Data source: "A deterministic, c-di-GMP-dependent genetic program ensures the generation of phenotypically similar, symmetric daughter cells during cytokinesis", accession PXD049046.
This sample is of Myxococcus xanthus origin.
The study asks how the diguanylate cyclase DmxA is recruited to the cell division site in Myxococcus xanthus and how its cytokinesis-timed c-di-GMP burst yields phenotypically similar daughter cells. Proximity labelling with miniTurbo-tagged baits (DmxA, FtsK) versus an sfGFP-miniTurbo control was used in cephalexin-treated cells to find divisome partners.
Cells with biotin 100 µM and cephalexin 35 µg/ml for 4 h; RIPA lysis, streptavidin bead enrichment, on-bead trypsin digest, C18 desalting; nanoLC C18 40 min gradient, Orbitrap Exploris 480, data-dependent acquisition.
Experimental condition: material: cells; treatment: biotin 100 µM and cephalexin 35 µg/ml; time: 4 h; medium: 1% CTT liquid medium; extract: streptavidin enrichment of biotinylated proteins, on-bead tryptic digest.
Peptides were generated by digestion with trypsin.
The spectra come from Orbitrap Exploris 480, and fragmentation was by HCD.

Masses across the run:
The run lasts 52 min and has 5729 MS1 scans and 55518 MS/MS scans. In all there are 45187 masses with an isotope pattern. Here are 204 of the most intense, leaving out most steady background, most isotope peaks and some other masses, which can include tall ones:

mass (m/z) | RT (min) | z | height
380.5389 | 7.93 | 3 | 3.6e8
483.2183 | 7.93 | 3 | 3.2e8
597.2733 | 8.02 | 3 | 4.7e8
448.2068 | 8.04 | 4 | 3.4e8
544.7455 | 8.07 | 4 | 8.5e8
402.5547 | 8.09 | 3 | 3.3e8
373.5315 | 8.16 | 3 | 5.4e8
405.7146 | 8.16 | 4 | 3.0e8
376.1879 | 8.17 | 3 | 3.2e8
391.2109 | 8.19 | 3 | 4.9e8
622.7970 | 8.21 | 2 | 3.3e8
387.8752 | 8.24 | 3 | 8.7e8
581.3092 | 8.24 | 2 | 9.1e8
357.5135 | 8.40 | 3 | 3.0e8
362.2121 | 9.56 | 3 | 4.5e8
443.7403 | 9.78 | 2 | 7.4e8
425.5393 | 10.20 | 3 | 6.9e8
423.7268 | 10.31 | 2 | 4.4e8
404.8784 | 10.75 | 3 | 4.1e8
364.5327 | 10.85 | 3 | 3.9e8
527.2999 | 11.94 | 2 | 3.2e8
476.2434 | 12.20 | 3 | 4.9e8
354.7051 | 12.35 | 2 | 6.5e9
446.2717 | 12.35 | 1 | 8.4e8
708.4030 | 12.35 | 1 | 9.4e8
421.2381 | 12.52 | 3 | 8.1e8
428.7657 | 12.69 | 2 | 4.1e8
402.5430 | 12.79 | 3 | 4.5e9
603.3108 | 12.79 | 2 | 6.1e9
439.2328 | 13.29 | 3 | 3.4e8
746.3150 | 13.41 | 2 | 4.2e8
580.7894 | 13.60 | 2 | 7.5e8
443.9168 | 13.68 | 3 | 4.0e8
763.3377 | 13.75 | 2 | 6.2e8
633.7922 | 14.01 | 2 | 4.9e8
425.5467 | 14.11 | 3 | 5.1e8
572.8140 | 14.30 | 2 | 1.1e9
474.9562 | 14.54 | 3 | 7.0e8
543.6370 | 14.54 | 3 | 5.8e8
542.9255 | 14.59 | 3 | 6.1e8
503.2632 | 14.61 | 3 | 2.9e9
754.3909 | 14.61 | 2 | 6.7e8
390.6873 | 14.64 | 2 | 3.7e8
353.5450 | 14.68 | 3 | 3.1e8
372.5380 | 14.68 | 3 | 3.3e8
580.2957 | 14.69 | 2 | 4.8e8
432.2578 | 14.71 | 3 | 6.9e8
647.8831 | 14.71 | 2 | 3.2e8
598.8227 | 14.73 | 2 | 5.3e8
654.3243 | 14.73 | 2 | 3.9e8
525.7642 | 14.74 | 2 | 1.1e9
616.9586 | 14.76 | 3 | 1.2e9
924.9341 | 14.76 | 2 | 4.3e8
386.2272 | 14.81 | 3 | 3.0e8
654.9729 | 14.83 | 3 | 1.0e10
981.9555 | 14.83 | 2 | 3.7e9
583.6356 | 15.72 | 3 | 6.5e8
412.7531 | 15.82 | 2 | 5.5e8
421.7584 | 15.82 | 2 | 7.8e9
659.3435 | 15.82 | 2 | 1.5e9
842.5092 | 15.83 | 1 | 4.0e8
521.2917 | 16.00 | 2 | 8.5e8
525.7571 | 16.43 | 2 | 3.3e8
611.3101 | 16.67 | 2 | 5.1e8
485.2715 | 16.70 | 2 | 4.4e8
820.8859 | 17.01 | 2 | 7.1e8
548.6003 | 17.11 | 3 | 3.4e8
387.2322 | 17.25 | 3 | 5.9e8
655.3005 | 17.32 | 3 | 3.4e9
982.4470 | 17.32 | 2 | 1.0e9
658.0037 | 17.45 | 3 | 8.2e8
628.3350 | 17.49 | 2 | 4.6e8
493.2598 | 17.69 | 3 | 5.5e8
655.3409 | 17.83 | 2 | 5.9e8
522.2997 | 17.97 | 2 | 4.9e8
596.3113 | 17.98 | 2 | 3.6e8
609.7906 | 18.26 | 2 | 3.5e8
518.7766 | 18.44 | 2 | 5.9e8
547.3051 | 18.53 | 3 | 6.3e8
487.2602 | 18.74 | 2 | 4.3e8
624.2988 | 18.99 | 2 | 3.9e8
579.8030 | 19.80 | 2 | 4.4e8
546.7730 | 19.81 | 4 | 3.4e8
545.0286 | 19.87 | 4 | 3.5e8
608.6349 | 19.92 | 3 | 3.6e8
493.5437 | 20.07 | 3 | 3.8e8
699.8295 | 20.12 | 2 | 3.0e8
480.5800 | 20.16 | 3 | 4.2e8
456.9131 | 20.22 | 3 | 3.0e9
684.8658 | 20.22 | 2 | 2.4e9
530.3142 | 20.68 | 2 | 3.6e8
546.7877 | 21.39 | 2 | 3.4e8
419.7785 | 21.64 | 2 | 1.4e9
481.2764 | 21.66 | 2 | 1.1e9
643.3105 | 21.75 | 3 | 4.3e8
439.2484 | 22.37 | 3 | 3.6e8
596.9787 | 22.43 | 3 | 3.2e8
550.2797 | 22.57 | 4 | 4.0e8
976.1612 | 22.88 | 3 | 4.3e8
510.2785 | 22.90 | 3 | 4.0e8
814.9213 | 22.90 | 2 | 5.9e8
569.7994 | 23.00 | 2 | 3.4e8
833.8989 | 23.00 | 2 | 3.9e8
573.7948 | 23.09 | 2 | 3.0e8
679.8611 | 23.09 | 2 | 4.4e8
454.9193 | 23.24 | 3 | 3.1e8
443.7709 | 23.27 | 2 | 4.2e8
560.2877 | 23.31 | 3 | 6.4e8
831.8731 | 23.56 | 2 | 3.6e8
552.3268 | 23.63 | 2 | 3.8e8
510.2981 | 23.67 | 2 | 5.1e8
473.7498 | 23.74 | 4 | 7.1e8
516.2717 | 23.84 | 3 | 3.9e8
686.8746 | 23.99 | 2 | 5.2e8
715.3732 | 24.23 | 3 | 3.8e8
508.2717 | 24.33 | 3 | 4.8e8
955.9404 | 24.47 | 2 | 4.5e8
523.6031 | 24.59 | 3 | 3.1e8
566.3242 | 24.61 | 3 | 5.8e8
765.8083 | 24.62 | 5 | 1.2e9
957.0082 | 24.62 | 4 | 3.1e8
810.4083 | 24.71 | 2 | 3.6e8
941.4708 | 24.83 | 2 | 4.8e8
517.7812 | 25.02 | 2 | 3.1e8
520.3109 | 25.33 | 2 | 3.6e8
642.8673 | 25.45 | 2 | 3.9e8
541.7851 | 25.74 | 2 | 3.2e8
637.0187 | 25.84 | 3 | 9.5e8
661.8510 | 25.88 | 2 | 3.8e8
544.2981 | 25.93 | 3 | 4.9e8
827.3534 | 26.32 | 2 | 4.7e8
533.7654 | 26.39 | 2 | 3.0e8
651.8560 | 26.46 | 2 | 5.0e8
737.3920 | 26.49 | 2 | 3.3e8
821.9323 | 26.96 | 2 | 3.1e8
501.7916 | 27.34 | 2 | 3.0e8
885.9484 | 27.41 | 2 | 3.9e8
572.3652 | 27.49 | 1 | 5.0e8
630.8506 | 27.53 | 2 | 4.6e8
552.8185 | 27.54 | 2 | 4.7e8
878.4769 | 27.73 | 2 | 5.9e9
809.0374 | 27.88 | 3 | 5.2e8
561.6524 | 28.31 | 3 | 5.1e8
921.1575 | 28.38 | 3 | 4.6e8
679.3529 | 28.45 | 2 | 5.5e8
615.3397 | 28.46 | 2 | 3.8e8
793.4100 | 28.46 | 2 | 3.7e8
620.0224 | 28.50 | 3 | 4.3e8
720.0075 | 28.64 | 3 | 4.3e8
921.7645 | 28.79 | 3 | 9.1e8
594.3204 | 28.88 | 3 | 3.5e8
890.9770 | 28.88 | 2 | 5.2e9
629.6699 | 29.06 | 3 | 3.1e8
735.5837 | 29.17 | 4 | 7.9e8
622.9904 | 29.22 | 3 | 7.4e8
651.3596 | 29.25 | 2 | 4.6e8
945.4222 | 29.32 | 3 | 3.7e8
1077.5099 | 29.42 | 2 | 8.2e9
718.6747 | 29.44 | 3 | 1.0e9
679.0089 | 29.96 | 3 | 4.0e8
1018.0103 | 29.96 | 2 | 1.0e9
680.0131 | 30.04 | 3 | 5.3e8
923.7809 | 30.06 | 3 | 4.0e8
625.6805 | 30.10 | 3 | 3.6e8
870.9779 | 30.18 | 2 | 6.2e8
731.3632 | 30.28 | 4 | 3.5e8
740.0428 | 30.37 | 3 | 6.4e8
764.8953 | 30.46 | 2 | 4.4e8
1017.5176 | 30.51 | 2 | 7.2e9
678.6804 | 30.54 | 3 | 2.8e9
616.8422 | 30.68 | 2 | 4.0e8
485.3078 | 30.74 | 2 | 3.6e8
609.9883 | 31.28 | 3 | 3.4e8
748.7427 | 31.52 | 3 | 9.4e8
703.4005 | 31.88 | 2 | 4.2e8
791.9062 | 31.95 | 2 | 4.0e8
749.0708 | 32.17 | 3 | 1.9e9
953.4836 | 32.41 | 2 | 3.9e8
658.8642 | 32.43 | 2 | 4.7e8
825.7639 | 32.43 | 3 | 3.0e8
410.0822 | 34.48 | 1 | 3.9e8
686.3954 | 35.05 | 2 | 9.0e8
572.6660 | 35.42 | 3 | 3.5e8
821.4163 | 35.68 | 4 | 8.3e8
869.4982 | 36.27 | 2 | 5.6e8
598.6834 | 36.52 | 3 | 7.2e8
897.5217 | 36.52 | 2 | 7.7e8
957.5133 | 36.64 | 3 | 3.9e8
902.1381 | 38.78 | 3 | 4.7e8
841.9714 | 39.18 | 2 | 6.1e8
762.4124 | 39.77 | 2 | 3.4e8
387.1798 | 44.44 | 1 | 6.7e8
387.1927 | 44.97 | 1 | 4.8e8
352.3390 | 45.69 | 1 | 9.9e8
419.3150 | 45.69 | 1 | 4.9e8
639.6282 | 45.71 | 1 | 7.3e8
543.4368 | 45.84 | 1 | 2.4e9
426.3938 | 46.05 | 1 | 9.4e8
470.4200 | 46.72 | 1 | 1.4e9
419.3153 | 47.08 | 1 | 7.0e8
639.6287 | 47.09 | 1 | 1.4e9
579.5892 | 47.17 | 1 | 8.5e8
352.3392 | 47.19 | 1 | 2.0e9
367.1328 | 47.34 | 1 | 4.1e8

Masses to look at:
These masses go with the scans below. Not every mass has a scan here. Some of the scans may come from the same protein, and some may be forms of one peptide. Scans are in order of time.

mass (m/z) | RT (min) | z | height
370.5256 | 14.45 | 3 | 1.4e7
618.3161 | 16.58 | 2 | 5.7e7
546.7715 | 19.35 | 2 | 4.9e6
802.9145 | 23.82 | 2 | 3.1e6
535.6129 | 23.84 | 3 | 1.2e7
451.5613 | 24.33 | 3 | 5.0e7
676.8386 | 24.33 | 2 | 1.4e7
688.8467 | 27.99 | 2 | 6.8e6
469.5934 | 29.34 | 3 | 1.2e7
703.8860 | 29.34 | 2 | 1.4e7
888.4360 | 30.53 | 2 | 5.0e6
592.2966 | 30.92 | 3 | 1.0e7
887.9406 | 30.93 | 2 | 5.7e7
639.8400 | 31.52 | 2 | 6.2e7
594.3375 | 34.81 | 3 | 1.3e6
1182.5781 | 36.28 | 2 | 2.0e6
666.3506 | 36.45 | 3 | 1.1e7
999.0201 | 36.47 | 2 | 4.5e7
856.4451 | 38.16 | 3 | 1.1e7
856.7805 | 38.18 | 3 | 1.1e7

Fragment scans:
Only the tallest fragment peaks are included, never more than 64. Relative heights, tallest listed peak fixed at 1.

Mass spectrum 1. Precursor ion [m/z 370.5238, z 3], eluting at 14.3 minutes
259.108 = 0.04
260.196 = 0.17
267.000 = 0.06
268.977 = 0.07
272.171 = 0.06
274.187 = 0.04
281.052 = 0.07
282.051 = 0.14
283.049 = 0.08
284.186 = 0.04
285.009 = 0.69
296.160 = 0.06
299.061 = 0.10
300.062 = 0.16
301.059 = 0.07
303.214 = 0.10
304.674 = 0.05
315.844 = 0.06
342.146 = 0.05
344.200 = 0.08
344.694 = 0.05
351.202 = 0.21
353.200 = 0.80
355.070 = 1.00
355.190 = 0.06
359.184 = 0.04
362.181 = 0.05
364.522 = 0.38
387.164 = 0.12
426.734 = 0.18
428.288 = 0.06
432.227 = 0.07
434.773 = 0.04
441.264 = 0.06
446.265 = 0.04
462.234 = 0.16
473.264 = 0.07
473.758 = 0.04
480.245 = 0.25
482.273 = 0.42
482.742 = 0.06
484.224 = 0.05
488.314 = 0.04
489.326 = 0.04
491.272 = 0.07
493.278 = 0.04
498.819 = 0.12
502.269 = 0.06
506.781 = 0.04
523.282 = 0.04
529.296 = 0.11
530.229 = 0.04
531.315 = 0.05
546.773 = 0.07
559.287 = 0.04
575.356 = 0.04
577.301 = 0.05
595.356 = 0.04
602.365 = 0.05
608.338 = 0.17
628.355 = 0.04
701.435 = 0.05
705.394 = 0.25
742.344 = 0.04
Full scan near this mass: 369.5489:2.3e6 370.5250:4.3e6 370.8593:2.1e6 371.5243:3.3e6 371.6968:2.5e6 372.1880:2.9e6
Marked peaks:
ion	m/z
y3 +FGK	351.20
y4 +E	480.25
y5 +K	608.34
y5²⁺	304.67
y6 +P	705.39
y6²⁺	353.20
y7²⁺ +F	426.73
y4-H2O	462.23
y5-NH3²⁺	296.16
y6-H2O²⁺	344.20
y8-NH3²⁺	482.74
b3-H2O	387.16
b4-H2O	484.22
b6-NH3	742.34
p-H2O³⁺	364.52
int(EFPK)	502.27
int(PKEFG)	559.29
Top candidate: QEFPKEFGK - 99%
Source protein: Isocitrate dehydrogenase [NADP] (icd, Q1D6J3)

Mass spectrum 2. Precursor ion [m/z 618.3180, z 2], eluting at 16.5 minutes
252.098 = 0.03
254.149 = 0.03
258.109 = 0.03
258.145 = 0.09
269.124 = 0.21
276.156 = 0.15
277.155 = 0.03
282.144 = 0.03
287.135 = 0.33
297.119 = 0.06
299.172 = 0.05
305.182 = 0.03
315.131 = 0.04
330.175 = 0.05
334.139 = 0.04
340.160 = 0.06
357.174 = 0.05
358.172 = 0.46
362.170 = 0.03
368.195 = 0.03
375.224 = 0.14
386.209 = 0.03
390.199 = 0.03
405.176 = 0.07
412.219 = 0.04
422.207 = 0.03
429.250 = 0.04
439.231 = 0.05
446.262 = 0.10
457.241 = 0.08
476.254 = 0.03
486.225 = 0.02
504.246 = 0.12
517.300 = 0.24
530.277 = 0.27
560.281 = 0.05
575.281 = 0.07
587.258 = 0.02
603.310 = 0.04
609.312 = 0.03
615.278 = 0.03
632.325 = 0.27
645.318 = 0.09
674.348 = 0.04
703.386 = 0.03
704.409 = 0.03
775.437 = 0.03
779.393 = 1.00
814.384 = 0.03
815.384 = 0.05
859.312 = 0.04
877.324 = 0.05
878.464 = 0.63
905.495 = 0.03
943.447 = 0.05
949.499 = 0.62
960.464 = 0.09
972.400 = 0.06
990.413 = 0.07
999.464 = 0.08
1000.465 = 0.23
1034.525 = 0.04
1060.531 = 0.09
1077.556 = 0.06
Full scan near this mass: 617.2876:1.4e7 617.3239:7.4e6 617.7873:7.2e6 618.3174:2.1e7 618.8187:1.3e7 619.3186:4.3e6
Marked peaks:
ion	m/z
y2 +EK	276.16
y3 +V	375.22
y4 +A	446.26
y5 +A	517.30
y6 +D	632.33
y7 +F	779.39
y7²⁺	390.20
y8 +V	878.46
y9 +A	949.50
y10 +Q	1077.56
b3 +ASQ	287.14
b4 +A	358.17
b5 +V	457.24
y2-H2O	258.15
y10-NH3	1060.53
y10-H2O²⁺	530.28
b3-H2O	269.12
b4-H2O	340.16
b5-H2O	439.23
b10-NH3	943.45
a4	330.18
p-H2O²⁺	609.31
int(DAA)	258.11
int(QAV)	299.17
int(FDA)	334.14
int(DAAV)	357.17
int(VFD)	362.17
int(FDAA)	405.18
Top candidate: ASQAVFDAAVEK - 99%
Source protein: Isocitrate dehydrogenase [NADP] (icd, Q1D6J3)

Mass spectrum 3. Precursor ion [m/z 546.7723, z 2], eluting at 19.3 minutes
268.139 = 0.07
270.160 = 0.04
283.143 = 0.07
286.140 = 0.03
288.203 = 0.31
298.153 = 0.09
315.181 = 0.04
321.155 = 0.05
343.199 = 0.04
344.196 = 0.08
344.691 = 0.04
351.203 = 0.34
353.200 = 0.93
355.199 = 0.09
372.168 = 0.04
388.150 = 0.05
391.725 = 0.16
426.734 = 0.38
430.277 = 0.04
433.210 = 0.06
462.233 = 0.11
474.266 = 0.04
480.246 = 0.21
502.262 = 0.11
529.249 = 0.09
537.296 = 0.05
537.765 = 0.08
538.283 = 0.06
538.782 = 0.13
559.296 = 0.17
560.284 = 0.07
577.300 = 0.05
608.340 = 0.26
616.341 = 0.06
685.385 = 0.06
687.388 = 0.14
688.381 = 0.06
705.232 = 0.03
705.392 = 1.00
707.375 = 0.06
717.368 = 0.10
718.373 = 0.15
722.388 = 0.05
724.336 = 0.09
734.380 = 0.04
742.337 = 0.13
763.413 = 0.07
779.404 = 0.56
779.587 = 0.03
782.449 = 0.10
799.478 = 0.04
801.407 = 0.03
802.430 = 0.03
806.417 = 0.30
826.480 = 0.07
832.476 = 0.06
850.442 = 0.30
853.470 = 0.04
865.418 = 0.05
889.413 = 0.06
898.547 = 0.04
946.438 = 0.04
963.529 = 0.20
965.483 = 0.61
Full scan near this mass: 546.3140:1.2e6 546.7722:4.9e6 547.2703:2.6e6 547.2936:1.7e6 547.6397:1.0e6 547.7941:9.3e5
Relative to scan 1, the neutral mass is about 17.02 Da lighter. The peaks in common include scan 1's y3, y4, y5, y6, y6²⁺ and y7²⁺.
Marked peaks:
ion	m/z
y3 +FGK	351.20
y4 +E	480.25
y5 +K	608.34
y6 +P	705.39
y6²⁺	353.20
y7²⁺ +F	426.73
b3 +(pyro)-QEF	388.15
b6 +PKE	742.34
b7 +F	889.41
b8 +G	946.44
y4-H2O	462.23
y6-H2O	687.39
y6-H2O²⁺	344.20
y6-NH3²⁺	344.69
b6-H2O	724.34
p-H2O²⁺	537.77
int(PKE)	355.20
Top candidate: (pyro)-QEFPKEFGK - 99%
Source protein: Isocitrate dehydrogenase [NADP] (icd, Q1D6J3)
Probably co-isolated: KLSFGVGVER (2+), giving y6 616.34, y7 763.41, y8 850.44, y9 963.53

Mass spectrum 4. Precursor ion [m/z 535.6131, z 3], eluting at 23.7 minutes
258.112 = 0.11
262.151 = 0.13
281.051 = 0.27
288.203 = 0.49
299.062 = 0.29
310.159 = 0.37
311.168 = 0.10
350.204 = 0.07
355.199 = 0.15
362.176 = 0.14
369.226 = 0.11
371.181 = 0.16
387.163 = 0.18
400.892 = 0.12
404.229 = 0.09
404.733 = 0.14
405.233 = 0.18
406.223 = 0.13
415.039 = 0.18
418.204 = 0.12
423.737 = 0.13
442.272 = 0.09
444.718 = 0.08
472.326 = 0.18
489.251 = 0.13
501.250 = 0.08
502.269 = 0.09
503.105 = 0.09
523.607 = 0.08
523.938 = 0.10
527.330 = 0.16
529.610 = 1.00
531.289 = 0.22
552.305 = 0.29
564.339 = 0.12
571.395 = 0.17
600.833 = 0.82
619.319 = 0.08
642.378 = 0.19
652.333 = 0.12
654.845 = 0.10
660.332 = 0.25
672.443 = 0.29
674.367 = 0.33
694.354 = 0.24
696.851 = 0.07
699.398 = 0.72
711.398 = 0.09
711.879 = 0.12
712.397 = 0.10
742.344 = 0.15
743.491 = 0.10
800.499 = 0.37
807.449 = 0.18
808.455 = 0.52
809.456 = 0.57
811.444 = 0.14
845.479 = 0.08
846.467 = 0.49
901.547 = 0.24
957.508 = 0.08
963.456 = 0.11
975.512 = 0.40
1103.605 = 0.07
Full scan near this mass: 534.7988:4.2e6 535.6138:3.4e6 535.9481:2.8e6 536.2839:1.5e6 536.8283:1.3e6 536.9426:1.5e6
Compared with scan 1, the neutral mass is about 495.27 Da heavier. Moved by the same mass, divided by the ion's charge: that scan's y3 to 846.47 (y5 here), y4 to 975.51 (y6 here), y5 to 1103.61 (y7 here), y5²⁺ to 552.31 (y7²⁺ here), y6²⁺ to 600.83 (y8²⁺ here).
Marked peaks:
ion	m/z
y2 +IR	288.20
y3 +K(bio)	642.38
y4 +G	699.40
y4²⁺	350.20
y5 +F	846.47
y5²⁺	423.74
y6 +E	975.51
y7 +K	1103.61
y7²⁺	552.31
y8²⁺ +P	600.83
y8³⁺	400.89
y9²⁺ +F	674.37
b2 +QE	258.11
b8	963.46
y6-H2O	957.51
b3-H2O	387.16
b6-NH3	742.34
b6-H2O²⁺	371.18
b7-H2O²⁺	444.72
p-H2O³⁺	529.61
int(PKE)	355.20
int(EFPK)	502.27
Top candidate: QEFPKEFGK(bio)IR - 90%
Source protein: Isocitrate dehydrogenase [NADP] (icd, Q1D6J3)

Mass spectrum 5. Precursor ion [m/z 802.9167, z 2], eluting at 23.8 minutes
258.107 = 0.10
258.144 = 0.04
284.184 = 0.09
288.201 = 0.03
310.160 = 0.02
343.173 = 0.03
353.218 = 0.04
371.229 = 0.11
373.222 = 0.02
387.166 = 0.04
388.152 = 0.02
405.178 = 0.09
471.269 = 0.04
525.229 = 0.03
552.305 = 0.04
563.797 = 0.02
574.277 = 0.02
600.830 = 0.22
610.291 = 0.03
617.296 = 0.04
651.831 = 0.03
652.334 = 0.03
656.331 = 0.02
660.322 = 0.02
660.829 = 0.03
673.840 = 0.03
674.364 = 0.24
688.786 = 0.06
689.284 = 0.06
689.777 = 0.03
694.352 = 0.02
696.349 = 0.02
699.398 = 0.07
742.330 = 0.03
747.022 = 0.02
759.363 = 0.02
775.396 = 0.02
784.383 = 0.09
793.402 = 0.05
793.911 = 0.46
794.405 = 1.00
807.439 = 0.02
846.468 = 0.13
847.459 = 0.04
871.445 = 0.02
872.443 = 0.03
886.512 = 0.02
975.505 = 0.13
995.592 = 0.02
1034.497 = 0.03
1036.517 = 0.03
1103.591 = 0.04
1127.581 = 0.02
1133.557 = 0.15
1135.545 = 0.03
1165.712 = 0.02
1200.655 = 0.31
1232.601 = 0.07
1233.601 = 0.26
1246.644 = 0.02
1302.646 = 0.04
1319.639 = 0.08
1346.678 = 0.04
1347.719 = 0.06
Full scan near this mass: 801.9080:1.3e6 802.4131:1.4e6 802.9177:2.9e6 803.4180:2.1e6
Same neutral mass as scan 4, in a different charge state and at about the same time. The peaks in common include that scan's y2, y4, y5, y6, y7, y7²⁺, y8²⁺ and y9²⁺.
Marked peaks:
ion	m/z
y2 +IR	288.20
y4 +GK(bio)	699.40
y5 +F	846.47
y6 +E	975.51
y7 +K	1103.59
y7²⁺	552.31
y8 +P	1200.66
y8²⁺	600.83
y9 +F	1347.72
y9²⁺	674.36
b2 +QE	258.11
b3 +F	405.18
b6 +PKE	759.36
b3-H2O	387.17
b3-NH3	388.15
b6-NH3	742.33
p-H2O²⁺	793.91
p-NH3²⁺	794.41
int(KE)	258.14
int(FPK)	373.22
Top candidate: QEFPKEFGK(bio)IR - 90%
Source protein: Isocitrate dehydrogenase [NADP] (icd, Q1D6J3)

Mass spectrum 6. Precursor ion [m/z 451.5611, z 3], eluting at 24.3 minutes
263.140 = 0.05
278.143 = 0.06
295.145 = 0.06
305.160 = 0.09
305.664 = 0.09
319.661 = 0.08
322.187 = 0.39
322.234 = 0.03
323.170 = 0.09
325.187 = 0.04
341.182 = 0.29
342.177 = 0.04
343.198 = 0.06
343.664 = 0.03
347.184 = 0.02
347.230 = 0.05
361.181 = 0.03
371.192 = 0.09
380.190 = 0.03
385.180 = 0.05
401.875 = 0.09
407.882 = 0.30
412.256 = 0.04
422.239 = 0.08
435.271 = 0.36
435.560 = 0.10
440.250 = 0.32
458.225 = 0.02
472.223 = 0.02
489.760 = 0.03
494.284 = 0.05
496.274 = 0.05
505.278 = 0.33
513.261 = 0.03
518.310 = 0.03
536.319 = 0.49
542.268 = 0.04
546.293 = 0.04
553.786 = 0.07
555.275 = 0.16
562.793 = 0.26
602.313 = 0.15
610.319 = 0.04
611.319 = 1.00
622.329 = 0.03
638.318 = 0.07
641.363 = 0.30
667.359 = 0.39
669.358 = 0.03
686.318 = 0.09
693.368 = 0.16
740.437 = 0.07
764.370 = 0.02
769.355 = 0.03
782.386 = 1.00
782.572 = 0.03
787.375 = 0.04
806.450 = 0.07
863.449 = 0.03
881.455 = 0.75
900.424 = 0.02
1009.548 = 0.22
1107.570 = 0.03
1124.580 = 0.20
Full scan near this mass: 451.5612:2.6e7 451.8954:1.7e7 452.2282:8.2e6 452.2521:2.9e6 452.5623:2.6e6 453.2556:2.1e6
Marked peaks:
ion	m/z
y2 +FR	322.19
y3 +I	435.27
y4 +T	536.32
y5 +M	667.36
y6 +D	782.39
y7 +V	881.46
y8 +K	1009.55
y8²⁺	505.28
y9 +D	1124.58
y9²⁺	562.79
y10²⁺ +P	611.32
y10³⁺	407.88
b4	472.22
b6 +VD	686.32
b6²⁺	343.66
y2-NH3	305.16
y4-H2O	518.31
y6-H2O	764.37
y7-H2O	863.45
y8-H2O²⁺	496.27
y9-H2O²⁺	553.79
y10-H2O²⁺	602.31
int(PDK)	341.18
int(DKV)	343.20
int(PDKV)	440.25
int(DKVD)	458.23
int(PDKVD)	555.28
Top candidate: MPDKVDMTIFR - 99%
Source protein: Isocitrate dehydrogenase [NADP] (icd, Q1D6J3)

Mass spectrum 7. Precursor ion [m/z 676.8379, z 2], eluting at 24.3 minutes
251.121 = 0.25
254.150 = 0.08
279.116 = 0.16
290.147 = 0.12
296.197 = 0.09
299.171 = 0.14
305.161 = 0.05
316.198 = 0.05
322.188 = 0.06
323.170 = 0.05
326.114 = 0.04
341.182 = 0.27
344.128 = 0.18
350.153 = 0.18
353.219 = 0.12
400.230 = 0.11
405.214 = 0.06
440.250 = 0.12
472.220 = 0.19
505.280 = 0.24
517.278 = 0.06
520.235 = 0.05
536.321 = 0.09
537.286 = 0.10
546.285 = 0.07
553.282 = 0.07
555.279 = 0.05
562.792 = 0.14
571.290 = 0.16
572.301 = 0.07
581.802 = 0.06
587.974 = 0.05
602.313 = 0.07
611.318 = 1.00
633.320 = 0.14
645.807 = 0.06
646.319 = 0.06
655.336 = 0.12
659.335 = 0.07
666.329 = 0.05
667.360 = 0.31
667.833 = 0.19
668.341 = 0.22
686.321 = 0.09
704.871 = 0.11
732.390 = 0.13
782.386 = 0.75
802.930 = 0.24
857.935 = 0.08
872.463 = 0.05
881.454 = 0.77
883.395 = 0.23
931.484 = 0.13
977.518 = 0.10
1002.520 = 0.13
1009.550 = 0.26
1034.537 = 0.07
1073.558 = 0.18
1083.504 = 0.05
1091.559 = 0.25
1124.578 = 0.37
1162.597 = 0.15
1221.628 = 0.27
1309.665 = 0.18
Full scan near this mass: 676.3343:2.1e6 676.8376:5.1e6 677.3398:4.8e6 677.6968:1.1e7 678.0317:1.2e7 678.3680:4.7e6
Same neutral mass as scan 6, at another charge and at about the same time. The peaks in common include that scan's y5, y6, y7, y8, y8²⁺, y9, y9²⁺ and y10²⁺.
Marked peaks:
ion	m/z
y2 +FR	322.19
y4 +TI	536.32
y5 +M	667.36
y6 +D	782.39
y7 +V	881.45
y8 +K	1009.55
y8²⁺	505.28
y9 +D	1124.58
y9²⁺	562.79
y10 +P	1221.63
y10²⁺	611.32
b3 +MPD	344.13
b4 +K	472.22
b5 +V	571.29
b6 +D	686.32
y2-NH3	305.16
y10-H2O²⁺	602.31
b3-H2O	326.11
b5-H2O	553.28
p-H2O²⁺	667.83
int(PDK)	341.18
int(PDKV)	440.25
int(PDKVD)	555.28
Top candidate: MPDKVDMTIFR - 99%
Source protein: Isocitrate dehydrogenase [NADP] (icd, Q1D6J3)
Probably co-isolated: ANLQPVVFAGGPTLEHPQR (3+), giving b3 299.17, y3 400.23, y4 537.29, y5 666.33, y8 977.52, y9 1034.54, y10 1091.56, y11 1162.60, y12 1309.67

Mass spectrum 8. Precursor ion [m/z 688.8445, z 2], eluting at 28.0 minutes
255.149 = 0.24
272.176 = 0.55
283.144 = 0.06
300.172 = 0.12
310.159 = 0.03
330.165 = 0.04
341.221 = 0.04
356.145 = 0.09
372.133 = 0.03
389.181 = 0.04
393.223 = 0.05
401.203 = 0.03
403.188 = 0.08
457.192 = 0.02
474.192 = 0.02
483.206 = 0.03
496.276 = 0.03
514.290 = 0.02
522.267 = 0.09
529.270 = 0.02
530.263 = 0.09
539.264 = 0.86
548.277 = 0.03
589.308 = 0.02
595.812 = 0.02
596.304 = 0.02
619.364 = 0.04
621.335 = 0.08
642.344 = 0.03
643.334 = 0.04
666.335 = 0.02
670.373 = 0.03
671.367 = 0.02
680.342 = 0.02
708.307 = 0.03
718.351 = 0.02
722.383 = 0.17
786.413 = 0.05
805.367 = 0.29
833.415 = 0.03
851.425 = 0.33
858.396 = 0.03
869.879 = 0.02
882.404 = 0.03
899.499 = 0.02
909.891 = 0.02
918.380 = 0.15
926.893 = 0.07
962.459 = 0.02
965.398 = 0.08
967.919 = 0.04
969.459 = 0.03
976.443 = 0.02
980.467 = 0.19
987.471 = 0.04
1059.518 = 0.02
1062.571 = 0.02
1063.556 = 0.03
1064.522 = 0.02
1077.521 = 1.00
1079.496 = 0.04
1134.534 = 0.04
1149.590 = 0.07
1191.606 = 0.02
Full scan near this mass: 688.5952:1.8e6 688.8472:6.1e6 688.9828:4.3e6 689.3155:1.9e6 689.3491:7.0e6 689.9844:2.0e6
Marked peaks:
ion	m/z
y3 +AFR	393.22
y4 +E	522.27
y5 +V	621.34
y6 +T	722.38
y7 +E	851.43
y8 +E	980.47
y9 +P	1077.52
y9²⁺	539.26
y10²⁺ +L	595.81
b2 +WL	300.17
y7-H2O	833.42
y8-H2O	962.46
y9-H2O	1059.52
y9-H2O²⁺	530.26
a2	272.18
int(ETV)	330.17
int(PEE)	356.15
int(TVEA)	401.20
int(PEET)	457.19
Top candidate: WLPEETVEAFR - 99%
Source protein: Isocitrate dehydrogenase [NADP] (icd, Q1D6J3)

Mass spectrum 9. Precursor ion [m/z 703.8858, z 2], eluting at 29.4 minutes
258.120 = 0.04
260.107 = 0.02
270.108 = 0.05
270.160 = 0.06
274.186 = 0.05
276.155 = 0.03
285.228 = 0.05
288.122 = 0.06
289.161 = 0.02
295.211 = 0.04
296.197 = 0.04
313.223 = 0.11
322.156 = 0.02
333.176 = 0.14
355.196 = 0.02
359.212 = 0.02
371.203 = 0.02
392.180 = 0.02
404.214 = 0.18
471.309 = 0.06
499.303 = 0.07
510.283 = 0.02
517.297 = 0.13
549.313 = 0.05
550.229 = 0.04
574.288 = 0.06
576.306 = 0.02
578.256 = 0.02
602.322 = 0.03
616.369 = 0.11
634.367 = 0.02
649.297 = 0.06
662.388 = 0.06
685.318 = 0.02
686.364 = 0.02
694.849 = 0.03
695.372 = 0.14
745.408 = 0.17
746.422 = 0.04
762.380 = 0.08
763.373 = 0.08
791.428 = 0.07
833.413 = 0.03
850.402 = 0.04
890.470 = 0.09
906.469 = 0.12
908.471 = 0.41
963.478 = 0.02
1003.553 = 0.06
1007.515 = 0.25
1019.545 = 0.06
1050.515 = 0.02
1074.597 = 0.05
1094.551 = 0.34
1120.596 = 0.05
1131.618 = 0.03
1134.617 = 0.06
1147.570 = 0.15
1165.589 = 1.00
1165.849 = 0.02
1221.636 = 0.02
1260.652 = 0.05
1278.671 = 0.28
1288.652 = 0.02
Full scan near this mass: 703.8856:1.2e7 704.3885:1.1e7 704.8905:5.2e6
Marked peaks:
ion	m/z
y2 +EK	276.16
y3 +G	333.18
y4 +A	404.21
y5 +L	517.30
y6 +V	616.37
y7 +E	745.41
y8 +Y	908.47
y9 +W	1094.55
y10 +A	1165.59
y11 +I	1278.67
b3 +KIA	313.22
b4 +W	499.30
b7 +YEV	890.47
b8 +L	1003.55
b9 +A	1074.60
b10 +G	1131.62
b11 +E	1260.65
y10-H2O	1147.57
y10-H2O²⁺	574.29
b3-H2O	295.21
b3-NH3	296.20
a3	285.23
a4	471.31
p-NH3²⁺	695.37
int(YEV)	392.18
int(AWYE)	550.23
int(WYEV)	578.26
Top candidate: KIAWYEVLAGEK - 99%
Source protein: Isocitrate dehydrogenase [NADP] (icd, Q1D6J3)

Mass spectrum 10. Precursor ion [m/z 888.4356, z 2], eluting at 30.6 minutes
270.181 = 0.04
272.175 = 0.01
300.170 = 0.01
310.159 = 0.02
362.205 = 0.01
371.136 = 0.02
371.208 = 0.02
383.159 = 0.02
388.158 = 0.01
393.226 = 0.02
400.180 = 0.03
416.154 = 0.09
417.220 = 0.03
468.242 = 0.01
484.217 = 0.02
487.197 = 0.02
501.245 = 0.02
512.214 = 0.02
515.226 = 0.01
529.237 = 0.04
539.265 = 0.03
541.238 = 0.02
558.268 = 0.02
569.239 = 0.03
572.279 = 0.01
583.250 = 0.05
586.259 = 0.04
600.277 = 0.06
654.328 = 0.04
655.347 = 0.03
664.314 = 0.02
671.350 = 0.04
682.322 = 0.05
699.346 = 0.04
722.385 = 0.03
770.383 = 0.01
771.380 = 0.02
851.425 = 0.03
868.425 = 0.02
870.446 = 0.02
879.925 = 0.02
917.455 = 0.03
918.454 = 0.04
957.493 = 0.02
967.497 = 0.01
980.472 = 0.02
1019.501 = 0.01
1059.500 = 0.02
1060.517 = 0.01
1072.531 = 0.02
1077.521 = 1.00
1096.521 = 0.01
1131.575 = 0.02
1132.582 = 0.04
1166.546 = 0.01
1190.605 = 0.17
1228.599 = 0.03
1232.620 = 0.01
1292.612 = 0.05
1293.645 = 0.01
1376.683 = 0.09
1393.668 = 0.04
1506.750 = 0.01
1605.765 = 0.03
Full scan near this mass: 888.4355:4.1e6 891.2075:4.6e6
Relative to scan 8, this peptide measures about 399.18 Da heavier. The peaks in common include scan 8's y3, y6, y7, y8, y9 and y9²⁺. Shifted by that mass: scan 8's b2 to 699.35 (b6 here).
Marked peaks:
ion	m/z
y3 +AFR	393.23
y6 +TVE	722.39
y7 +E	851.43
y8 +E	980.47
y9 +P	1077.52
y9²⁺	539.27
y10 +L	1190.61
y11 +W	1376.68
y13 +N(deam)N	1605.77
b4	400.18
b5 +W	586.26
b6 +L	699.35
y9-H2O	1059.50
b4-NH3	383.16
b5-NH3	569.24
b6-NH3	682.32
a5	558.27
a6	671.35
p-NH3²⁺	879.93
int(WL-CO)	272.18
int(WL)	300.17
int(N(deam)NW)	416.15
int(VN(deam)NW)	515.23
int(N(deam)NWL)	529.24
Top candidate: AVN(deam)NWLPEETVEAFR - 60%; alternatively AVNN(deam)WLPEETVEAFR - 40%
The fragments leave the site open.
Source protein: Isocitrate dehydrogenase [NADP] (icd, Q1D6J3)

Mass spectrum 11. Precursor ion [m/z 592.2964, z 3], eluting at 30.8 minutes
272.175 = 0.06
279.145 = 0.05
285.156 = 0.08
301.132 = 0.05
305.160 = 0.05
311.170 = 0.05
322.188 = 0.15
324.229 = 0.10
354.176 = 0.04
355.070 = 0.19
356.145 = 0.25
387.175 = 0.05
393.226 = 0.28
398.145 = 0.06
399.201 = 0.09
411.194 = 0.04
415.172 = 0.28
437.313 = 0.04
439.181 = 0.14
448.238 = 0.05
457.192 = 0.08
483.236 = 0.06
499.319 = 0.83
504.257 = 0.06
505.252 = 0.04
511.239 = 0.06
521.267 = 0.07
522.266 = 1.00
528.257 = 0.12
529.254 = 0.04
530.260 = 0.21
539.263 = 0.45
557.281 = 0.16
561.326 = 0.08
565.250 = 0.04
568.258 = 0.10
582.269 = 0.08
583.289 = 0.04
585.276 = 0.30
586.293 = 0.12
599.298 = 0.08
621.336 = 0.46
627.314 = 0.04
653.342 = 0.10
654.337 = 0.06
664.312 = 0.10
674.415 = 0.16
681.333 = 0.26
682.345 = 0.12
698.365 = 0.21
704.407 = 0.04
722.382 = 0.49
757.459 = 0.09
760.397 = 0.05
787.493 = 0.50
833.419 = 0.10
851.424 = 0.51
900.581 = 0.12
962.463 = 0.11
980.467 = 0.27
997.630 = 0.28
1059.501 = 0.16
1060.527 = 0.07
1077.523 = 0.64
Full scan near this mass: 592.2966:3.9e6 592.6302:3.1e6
Relative to scan 8, this peptide measures about 398.19 Da heavier. Shared peaks include that scan's y3, y4, y5, y6, y7, y8, y9 and y9²⁺. Moved by the same mass: that scan's b2 to 698.37 (b6 here).
Marked peaks:
ion	m/z
y2 +FR	322.19
y3 +A	393.23
y4 +E	522.27
y5 +V	621.34
y5²⁺	311.17
y6 +T	722.38
y7 +E	851.42
y8 +E	980.47
y9 +P	1077.52
y9²⁺	539.26
b3 +AVN	285.16
b4 +N	399.20
b5 +W	585.28
b6 +L	698.37
y2-NH3	305.16
y4-H2O	504.26
y7-H2O	833.42
y8-H2O	962.46
y9-H2O	1059.50
y9-H2O²⁺	530.26
b5-NH3	568.26
b6-NH3	681.33
a5	557.28
p-H2O³⁺	586.29
int(NW)	301.13
int(PEE)	356.15
int(NNW)	415.17
int(PEET)	457.19
int(NNWL)	528.26
Top candidate: AVNNWLPEETVEAFR - 99%
Source protein: Isocitrate dehydrogenase [NADP] (icd, Q1D6J3)

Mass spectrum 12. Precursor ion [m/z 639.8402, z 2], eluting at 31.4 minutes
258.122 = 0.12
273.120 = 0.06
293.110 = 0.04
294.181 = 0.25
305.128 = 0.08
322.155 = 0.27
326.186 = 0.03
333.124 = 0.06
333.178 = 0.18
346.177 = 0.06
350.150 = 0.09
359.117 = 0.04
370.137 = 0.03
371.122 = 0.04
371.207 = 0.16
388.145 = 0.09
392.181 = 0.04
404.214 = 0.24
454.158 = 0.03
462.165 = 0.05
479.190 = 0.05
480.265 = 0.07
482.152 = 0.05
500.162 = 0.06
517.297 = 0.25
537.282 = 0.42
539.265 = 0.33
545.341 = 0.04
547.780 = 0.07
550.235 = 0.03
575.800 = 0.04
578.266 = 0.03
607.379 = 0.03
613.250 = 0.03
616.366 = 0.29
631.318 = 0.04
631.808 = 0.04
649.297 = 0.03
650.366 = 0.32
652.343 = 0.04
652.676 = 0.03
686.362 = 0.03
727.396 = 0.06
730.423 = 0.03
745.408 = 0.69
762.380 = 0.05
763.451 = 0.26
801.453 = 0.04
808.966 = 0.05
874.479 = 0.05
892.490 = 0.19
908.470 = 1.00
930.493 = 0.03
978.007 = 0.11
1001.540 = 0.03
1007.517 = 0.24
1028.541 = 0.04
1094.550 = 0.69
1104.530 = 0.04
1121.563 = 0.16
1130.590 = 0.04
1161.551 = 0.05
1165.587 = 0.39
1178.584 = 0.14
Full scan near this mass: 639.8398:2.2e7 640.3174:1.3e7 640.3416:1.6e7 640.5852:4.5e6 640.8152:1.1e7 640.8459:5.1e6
Relative to scan 9, the neutral mass is about 128.09 Da lighter. Shared peaks include scan 9's y3, y4, y5, y6, y7, y8, y9 and y10. Moved by the same mass: that scan's b4 to 371.21 (b3 here), b7 to 762.38 (b6 here).
Marked peaks:
ion	m/z
y3 +GEK	333.18
y4 +A	404.21
y5 +L	517.30
y6 +V	616.37
y7 +E	745.41
y8 +Y	908.47
y9 +W	1094.55
y9²⁺	547.78
y10 +A	1165.59
b3 +IAW	371.21
b6 +YEV	762.38
y7-H2O	727.40
y9-NH3²⁺	539.27
int(AW)	258.12
int(WY-CO)	322.16
int(WY)	350.15
int(YEV)	392.18
int(WYE)	479.19
Top candidate: IAWYEVLAGEK - 99%
Source protein: Isocitrate dehydrogenase [NADP] (icd, Q1D6J3)
Probably co-isolated: TGNDELLGWFK (2+), giving b3 273.12, y2 294.18, b4 388.15, y4 537.28, y5 650.37, y6 763.45, y7 892.49, y8 1007.52, y9 1121.56, y10 1178.58

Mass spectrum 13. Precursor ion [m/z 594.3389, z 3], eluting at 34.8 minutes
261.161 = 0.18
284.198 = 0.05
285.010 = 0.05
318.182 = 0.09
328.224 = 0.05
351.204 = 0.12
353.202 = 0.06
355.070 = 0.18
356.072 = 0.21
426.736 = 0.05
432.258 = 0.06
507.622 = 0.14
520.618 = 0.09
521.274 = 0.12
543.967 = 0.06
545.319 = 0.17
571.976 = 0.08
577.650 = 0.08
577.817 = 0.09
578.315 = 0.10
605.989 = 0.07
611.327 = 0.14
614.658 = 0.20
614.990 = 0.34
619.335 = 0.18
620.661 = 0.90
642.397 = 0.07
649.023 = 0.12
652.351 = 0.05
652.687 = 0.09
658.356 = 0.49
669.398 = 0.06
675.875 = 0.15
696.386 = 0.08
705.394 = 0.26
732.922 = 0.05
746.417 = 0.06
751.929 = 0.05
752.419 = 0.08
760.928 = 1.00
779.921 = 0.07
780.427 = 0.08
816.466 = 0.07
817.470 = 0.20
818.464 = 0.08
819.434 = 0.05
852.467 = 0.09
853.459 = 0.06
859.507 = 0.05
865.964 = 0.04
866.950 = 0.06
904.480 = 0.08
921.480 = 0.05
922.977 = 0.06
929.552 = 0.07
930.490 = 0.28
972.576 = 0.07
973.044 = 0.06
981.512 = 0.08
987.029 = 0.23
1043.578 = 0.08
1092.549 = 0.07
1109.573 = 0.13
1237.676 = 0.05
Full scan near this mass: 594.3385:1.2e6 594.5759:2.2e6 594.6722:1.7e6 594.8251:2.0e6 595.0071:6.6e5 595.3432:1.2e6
Marked peaks:
ion	m/z
y3 +FGK	351.20
y6 +PKE	705.39
y6²⁺	353.20
y7 +F	852.47
y7²⁺	426.74
y8 +E	981.51
y9 +Q	1109.57
y10 +K	1237.68
y10²⁺	619.34
y11²⁺ +L	675.88
y13²⁺ +GL	760.93
y13³⁺	507.62
y14²⁺ +L	817.47
y14³⁺	545.32
b2 +FL	261.16
b3 +G	318.18
b8	929.55
y9-NH3	1092.55
y13-H2O²⁺	751.93
y13-NH3²⁺	752.42
b13-H2O²⁺	780.43
int(LGL)	284.20
Top candidate: FLGLLKQEFPKEFGK - 50%; alternatively FLGILKQEFPKEFGK - 50%
Leucine and isoleucine cannot be told apart here.
Source protein: Isocitrate dehydrogenase [NADP] (icd, Q1D6J3)

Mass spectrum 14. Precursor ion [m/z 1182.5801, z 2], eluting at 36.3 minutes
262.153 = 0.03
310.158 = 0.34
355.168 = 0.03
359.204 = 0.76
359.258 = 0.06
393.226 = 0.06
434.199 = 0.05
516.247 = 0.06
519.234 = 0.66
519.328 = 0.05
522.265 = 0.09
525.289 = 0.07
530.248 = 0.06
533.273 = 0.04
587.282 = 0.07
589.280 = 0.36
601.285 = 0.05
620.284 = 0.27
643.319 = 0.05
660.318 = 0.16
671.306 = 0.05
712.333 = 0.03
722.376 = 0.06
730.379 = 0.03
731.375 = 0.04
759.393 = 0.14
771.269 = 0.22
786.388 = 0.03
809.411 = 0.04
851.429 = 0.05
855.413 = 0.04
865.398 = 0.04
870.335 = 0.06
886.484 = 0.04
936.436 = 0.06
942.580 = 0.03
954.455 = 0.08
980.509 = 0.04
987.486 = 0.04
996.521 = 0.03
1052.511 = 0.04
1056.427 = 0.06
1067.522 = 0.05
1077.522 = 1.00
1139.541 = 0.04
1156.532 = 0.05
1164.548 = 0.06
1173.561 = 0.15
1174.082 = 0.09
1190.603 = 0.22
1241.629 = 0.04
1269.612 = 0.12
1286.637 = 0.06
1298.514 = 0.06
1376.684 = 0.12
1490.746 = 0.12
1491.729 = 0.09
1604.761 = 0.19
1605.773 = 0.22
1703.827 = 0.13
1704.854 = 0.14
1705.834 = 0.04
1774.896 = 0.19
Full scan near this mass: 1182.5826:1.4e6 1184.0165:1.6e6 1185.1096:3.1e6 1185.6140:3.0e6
Marked peaks:
ion	m/z
y3 +AFR	393.23
y4 +E	522.27
y6 +TV	722.38
y7 +E	851.43
y9 +PE	1077.52
y10 +L	1190.60
y11 +W	1376.68
y12 +N	1490.75
y13 +N	1604.76
y14 +V	1703.83
y15 +A	1774.90
b3 +SFK(bio)	589.28
b4 +A	660.32
b5 +V	759.39
b7 +NN	987.49
b8 +W	1173.56
b9 +L	1286.64
y10-NH3²⁺	587.28
b6-H2O	855.41
b8-NH3	1156.53
b9-NH3	1269.61
int(K(bio)AV)	525.29
y13 13C	1605.77
Top candidate: SFK(bio)AVNNWLPEETVEAFR with an M+1 precursor - 90%
Source protein: Isocitrate dehydrogenase [NADP] (icd, Q1D6J3)

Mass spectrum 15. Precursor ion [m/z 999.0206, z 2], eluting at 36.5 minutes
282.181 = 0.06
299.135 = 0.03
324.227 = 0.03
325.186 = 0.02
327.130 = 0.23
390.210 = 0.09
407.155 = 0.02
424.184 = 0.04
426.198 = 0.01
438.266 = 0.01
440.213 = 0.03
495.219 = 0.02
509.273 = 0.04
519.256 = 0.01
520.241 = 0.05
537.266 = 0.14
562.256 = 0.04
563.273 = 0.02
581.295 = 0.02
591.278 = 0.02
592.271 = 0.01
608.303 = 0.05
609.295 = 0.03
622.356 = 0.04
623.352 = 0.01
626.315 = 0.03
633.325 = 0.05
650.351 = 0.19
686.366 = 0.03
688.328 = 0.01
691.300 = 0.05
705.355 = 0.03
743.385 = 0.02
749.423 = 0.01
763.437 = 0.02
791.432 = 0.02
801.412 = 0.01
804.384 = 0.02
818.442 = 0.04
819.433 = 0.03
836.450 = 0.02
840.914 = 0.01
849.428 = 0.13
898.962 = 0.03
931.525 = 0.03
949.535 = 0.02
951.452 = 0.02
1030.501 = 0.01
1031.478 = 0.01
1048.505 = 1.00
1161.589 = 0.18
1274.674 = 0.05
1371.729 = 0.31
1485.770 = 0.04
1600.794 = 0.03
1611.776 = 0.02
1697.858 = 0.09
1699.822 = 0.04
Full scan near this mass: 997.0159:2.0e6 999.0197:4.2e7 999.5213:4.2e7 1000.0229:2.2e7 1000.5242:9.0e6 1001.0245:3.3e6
Marked peaks:
ion	m/z
y4	390.21
y6 +GD	562.26
y7 +E	691.30
y8 +I	804.38
y9 +F	951.45
y10 +P	1048.51
y11 +I	1161.59
y11²⁺	581.30
y12 +I	1274.67
y13 +P	1371.73
y13²⁺	686.37
y14 +N	1485.77
y14²⁺	743.39
y15 +D	1600.79
y16 +P	1697.86
y16²⁺	849.43
y17²⁺ +V	898.96
b6	626.32
b8 +PI	836.45
b9 +I	949.54
y10-H2O	1030.50
y10-NH3	1031.48
y16-NH3²⁺	840.91
b3-H2O	282.18
b6-H2O	608.30
b7-H2O	705.36
b8-H2O	818.44
b9-H2O	931.53
int(PII)	324.23
int(NPI)	325.19
int(PDN)	327.13
int(PDNP)	424.18
int(VPDN)	426.20
int(DNPI)	440.21
int(PDNPI)	537.27
int(PDNPII)	650.35
Top candidate: LSVPDNPIIPFIEGDGTGR - 99%
Source protein: Isocitrate dehydrogenase [NADP] (icd, Q1D6J3)

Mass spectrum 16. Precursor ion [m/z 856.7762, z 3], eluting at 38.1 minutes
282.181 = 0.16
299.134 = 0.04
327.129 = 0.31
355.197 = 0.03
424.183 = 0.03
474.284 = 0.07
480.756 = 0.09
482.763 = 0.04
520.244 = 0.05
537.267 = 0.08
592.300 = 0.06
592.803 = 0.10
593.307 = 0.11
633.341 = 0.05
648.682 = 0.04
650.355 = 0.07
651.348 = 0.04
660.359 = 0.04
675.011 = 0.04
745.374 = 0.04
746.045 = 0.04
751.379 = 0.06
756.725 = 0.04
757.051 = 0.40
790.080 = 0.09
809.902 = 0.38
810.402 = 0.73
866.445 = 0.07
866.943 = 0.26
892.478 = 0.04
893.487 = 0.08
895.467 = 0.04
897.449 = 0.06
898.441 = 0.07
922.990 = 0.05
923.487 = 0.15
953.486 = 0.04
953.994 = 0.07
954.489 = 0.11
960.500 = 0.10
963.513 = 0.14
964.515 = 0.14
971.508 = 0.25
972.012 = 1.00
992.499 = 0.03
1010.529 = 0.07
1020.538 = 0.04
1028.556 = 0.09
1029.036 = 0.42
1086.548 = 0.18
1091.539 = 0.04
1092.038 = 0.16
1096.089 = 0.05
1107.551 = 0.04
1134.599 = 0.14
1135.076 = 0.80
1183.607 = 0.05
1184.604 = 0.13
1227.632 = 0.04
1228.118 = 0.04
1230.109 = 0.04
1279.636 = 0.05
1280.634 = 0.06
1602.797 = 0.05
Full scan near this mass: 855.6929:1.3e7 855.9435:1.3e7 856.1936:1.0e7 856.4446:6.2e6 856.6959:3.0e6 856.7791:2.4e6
Compared with scan 15, the neutral mass is about 571.28 Da heavier. Moved by the same mass, divided by the ion's charge: that scan's y14²⁺ to 1029.04 (y18²⁺ here), y16²⁺ to 1135.08 (y20²⁺ here), y17²⁺ to 1184.60 (y21²⁺ here).
Marked peaks:
ion	m/z
y3 +IWR	474.28
y8	960.50
y8²⁺	480.76
y14²⁺	809.90
y15²⁺ +I	866.45
y16²⁺ +I	922.99
y17²⁺ +P	971.51
y18²⁺ +N(deam)	1029.04
y19²⁺ +D	1086.55
y20²⁺ +P	1135.08
y20³⁺	757.05
y21²⁺ +V	1184.60
y22²⁺ +S	1228.12
b3-H2O	282.18
y14²⁺ 13C	810.40
Top candidate: LSVPDN(deam)PIIPFIEGDGTGRDIWR - 65%
Source protein: Isocitrate dehydrogenase [NADP] (icd, Q1D6J3), if the peptide is right

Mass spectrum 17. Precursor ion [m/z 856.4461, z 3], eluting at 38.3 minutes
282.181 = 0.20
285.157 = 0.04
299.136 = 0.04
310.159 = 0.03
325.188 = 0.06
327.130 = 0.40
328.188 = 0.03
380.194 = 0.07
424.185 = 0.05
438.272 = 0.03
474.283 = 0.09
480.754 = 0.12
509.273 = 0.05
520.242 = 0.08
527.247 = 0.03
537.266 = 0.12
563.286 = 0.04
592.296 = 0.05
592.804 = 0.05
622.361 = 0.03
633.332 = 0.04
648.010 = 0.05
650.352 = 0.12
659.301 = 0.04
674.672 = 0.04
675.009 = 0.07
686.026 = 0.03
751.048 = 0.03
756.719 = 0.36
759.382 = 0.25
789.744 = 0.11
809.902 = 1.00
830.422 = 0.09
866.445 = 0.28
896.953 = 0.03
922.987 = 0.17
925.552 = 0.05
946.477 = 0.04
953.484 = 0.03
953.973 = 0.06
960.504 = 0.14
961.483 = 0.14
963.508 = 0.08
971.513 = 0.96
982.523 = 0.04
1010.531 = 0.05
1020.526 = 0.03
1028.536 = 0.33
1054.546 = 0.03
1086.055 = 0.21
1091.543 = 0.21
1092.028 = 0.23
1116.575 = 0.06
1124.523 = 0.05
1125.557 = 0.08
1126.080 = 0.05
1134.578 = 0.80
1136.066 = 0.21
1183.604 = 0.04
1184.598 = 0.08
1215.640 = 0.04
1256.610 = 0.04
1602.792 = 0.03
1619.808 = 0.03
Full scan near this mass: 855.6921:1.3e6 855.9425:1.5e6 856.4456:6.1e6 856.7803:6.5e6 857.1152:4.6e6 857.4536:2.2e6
Compared with scan 15, the neutral mass is about 570.29 Da heavier. Moved by the same mass, divided by the ion's charge: that scan's y4 to 960.50 (y8 here), y11²⁺ to 866.45 (y15²⁺ here), y13²⁺ to 971.51 (y17²⁺ here), y14²⁺ to 1028.54 (y18²⁺ here), y16²⁺ to 1134.58 (y20²⁺ here).
Marked peaks:
ion	m/z
y3 +IWR	474.28
y8	960.50
y8²⁺	480.75
y14²⁺	809.90
y15²⁺ +I	866.45
y16²⁺ +I	922.99
y17²⁺ +P	971.51
y18²⁺ +N	1028.54
y19²⁺ +D	1086.06
y20²⁺ +P	1134.58
y20³⁺	756.72
y21³⁺ +V	789.74
b3-H2O	282.18
int(NPI)	325.19
int(PDN)	327.13
int(PDNP)	424.19
int(NPII)	438.27
int(PDNPI)	537.27
int(PDNPII)	650.35
int(PFIEGD)	659.30
Top candidate: LSVPDNPIIPFIEGDGTGRDIWR - 90%
Source protein: Isocitrate dehydrogenase [NADP] (icd, Q1D6J3)

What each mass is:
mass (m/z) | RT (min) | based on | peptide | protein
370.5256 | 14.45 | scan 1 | QEFPKEFGK | icd
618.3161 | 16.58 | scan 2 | ASQAVFDAAVEK | icd
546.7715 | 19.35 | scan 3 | (pyro)-QEFPKEFGK | icd
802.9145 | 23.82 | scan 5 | QEFPKEFGK(bio)IR | icd
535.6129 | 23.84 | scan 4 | QEFPKEFGK(bio)IR | icd
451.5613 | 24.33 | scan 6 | MPDKVDMTIFR | icd
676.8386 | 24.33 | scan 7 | MPDKVDMTIFR | icd
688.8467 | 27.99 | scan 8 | WLPEETVEAFR | icd
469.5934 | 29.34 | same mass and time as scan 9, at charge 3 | KIAWYEVLAGEK | icd
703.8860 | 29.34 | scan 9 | KIAWYEVLAGEK | icd
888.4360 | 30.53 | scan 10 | AVN(deam)NWLPEETVEAFR (site uncertain) | icd
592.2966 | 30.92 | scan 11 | AVNNWLPEETVEAFR | icd
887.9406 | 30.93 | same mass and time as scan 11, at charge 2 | AVNNWLPEETVEAFR | icd
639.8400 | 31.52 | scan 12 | IAWYEVLAGEK | icd
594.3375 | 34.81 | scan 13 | FLGLLKQEFPKEFGK (I or L uncertain) | icd
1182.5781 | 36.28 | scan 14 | SFK(bio)AVNNWLPEETVEAFR with an M+1 precursor | icd
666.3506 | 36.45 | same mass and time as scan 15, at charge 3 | LSVPDNPIIPFIEGDGTGR | icd
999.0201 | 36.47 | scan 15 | LSVPDNPIIPFIEGDGTGR | icd
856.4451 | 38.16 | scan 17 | LSVPDNPIIPFIEGDGTGRDIWR | icd
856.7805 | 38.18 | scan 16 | LSVPDN(deam)PIIPFIEGDGTGRDIWR (uncertain) | icd, if the peptide is right

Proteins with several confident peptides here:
- Scans 1, 2, 3, 4, 5, 6, 7, 8, 9, 10, 11, 12, 13, 14, 15 and 17: 12 peptides of Isocitrate dehydrogenase [NADP] (icd, Q1D6J3). These scans cover residues 17-51, 58-87, 137-147 and 169-185 of its 432 residues. Scan 16 may belong here too.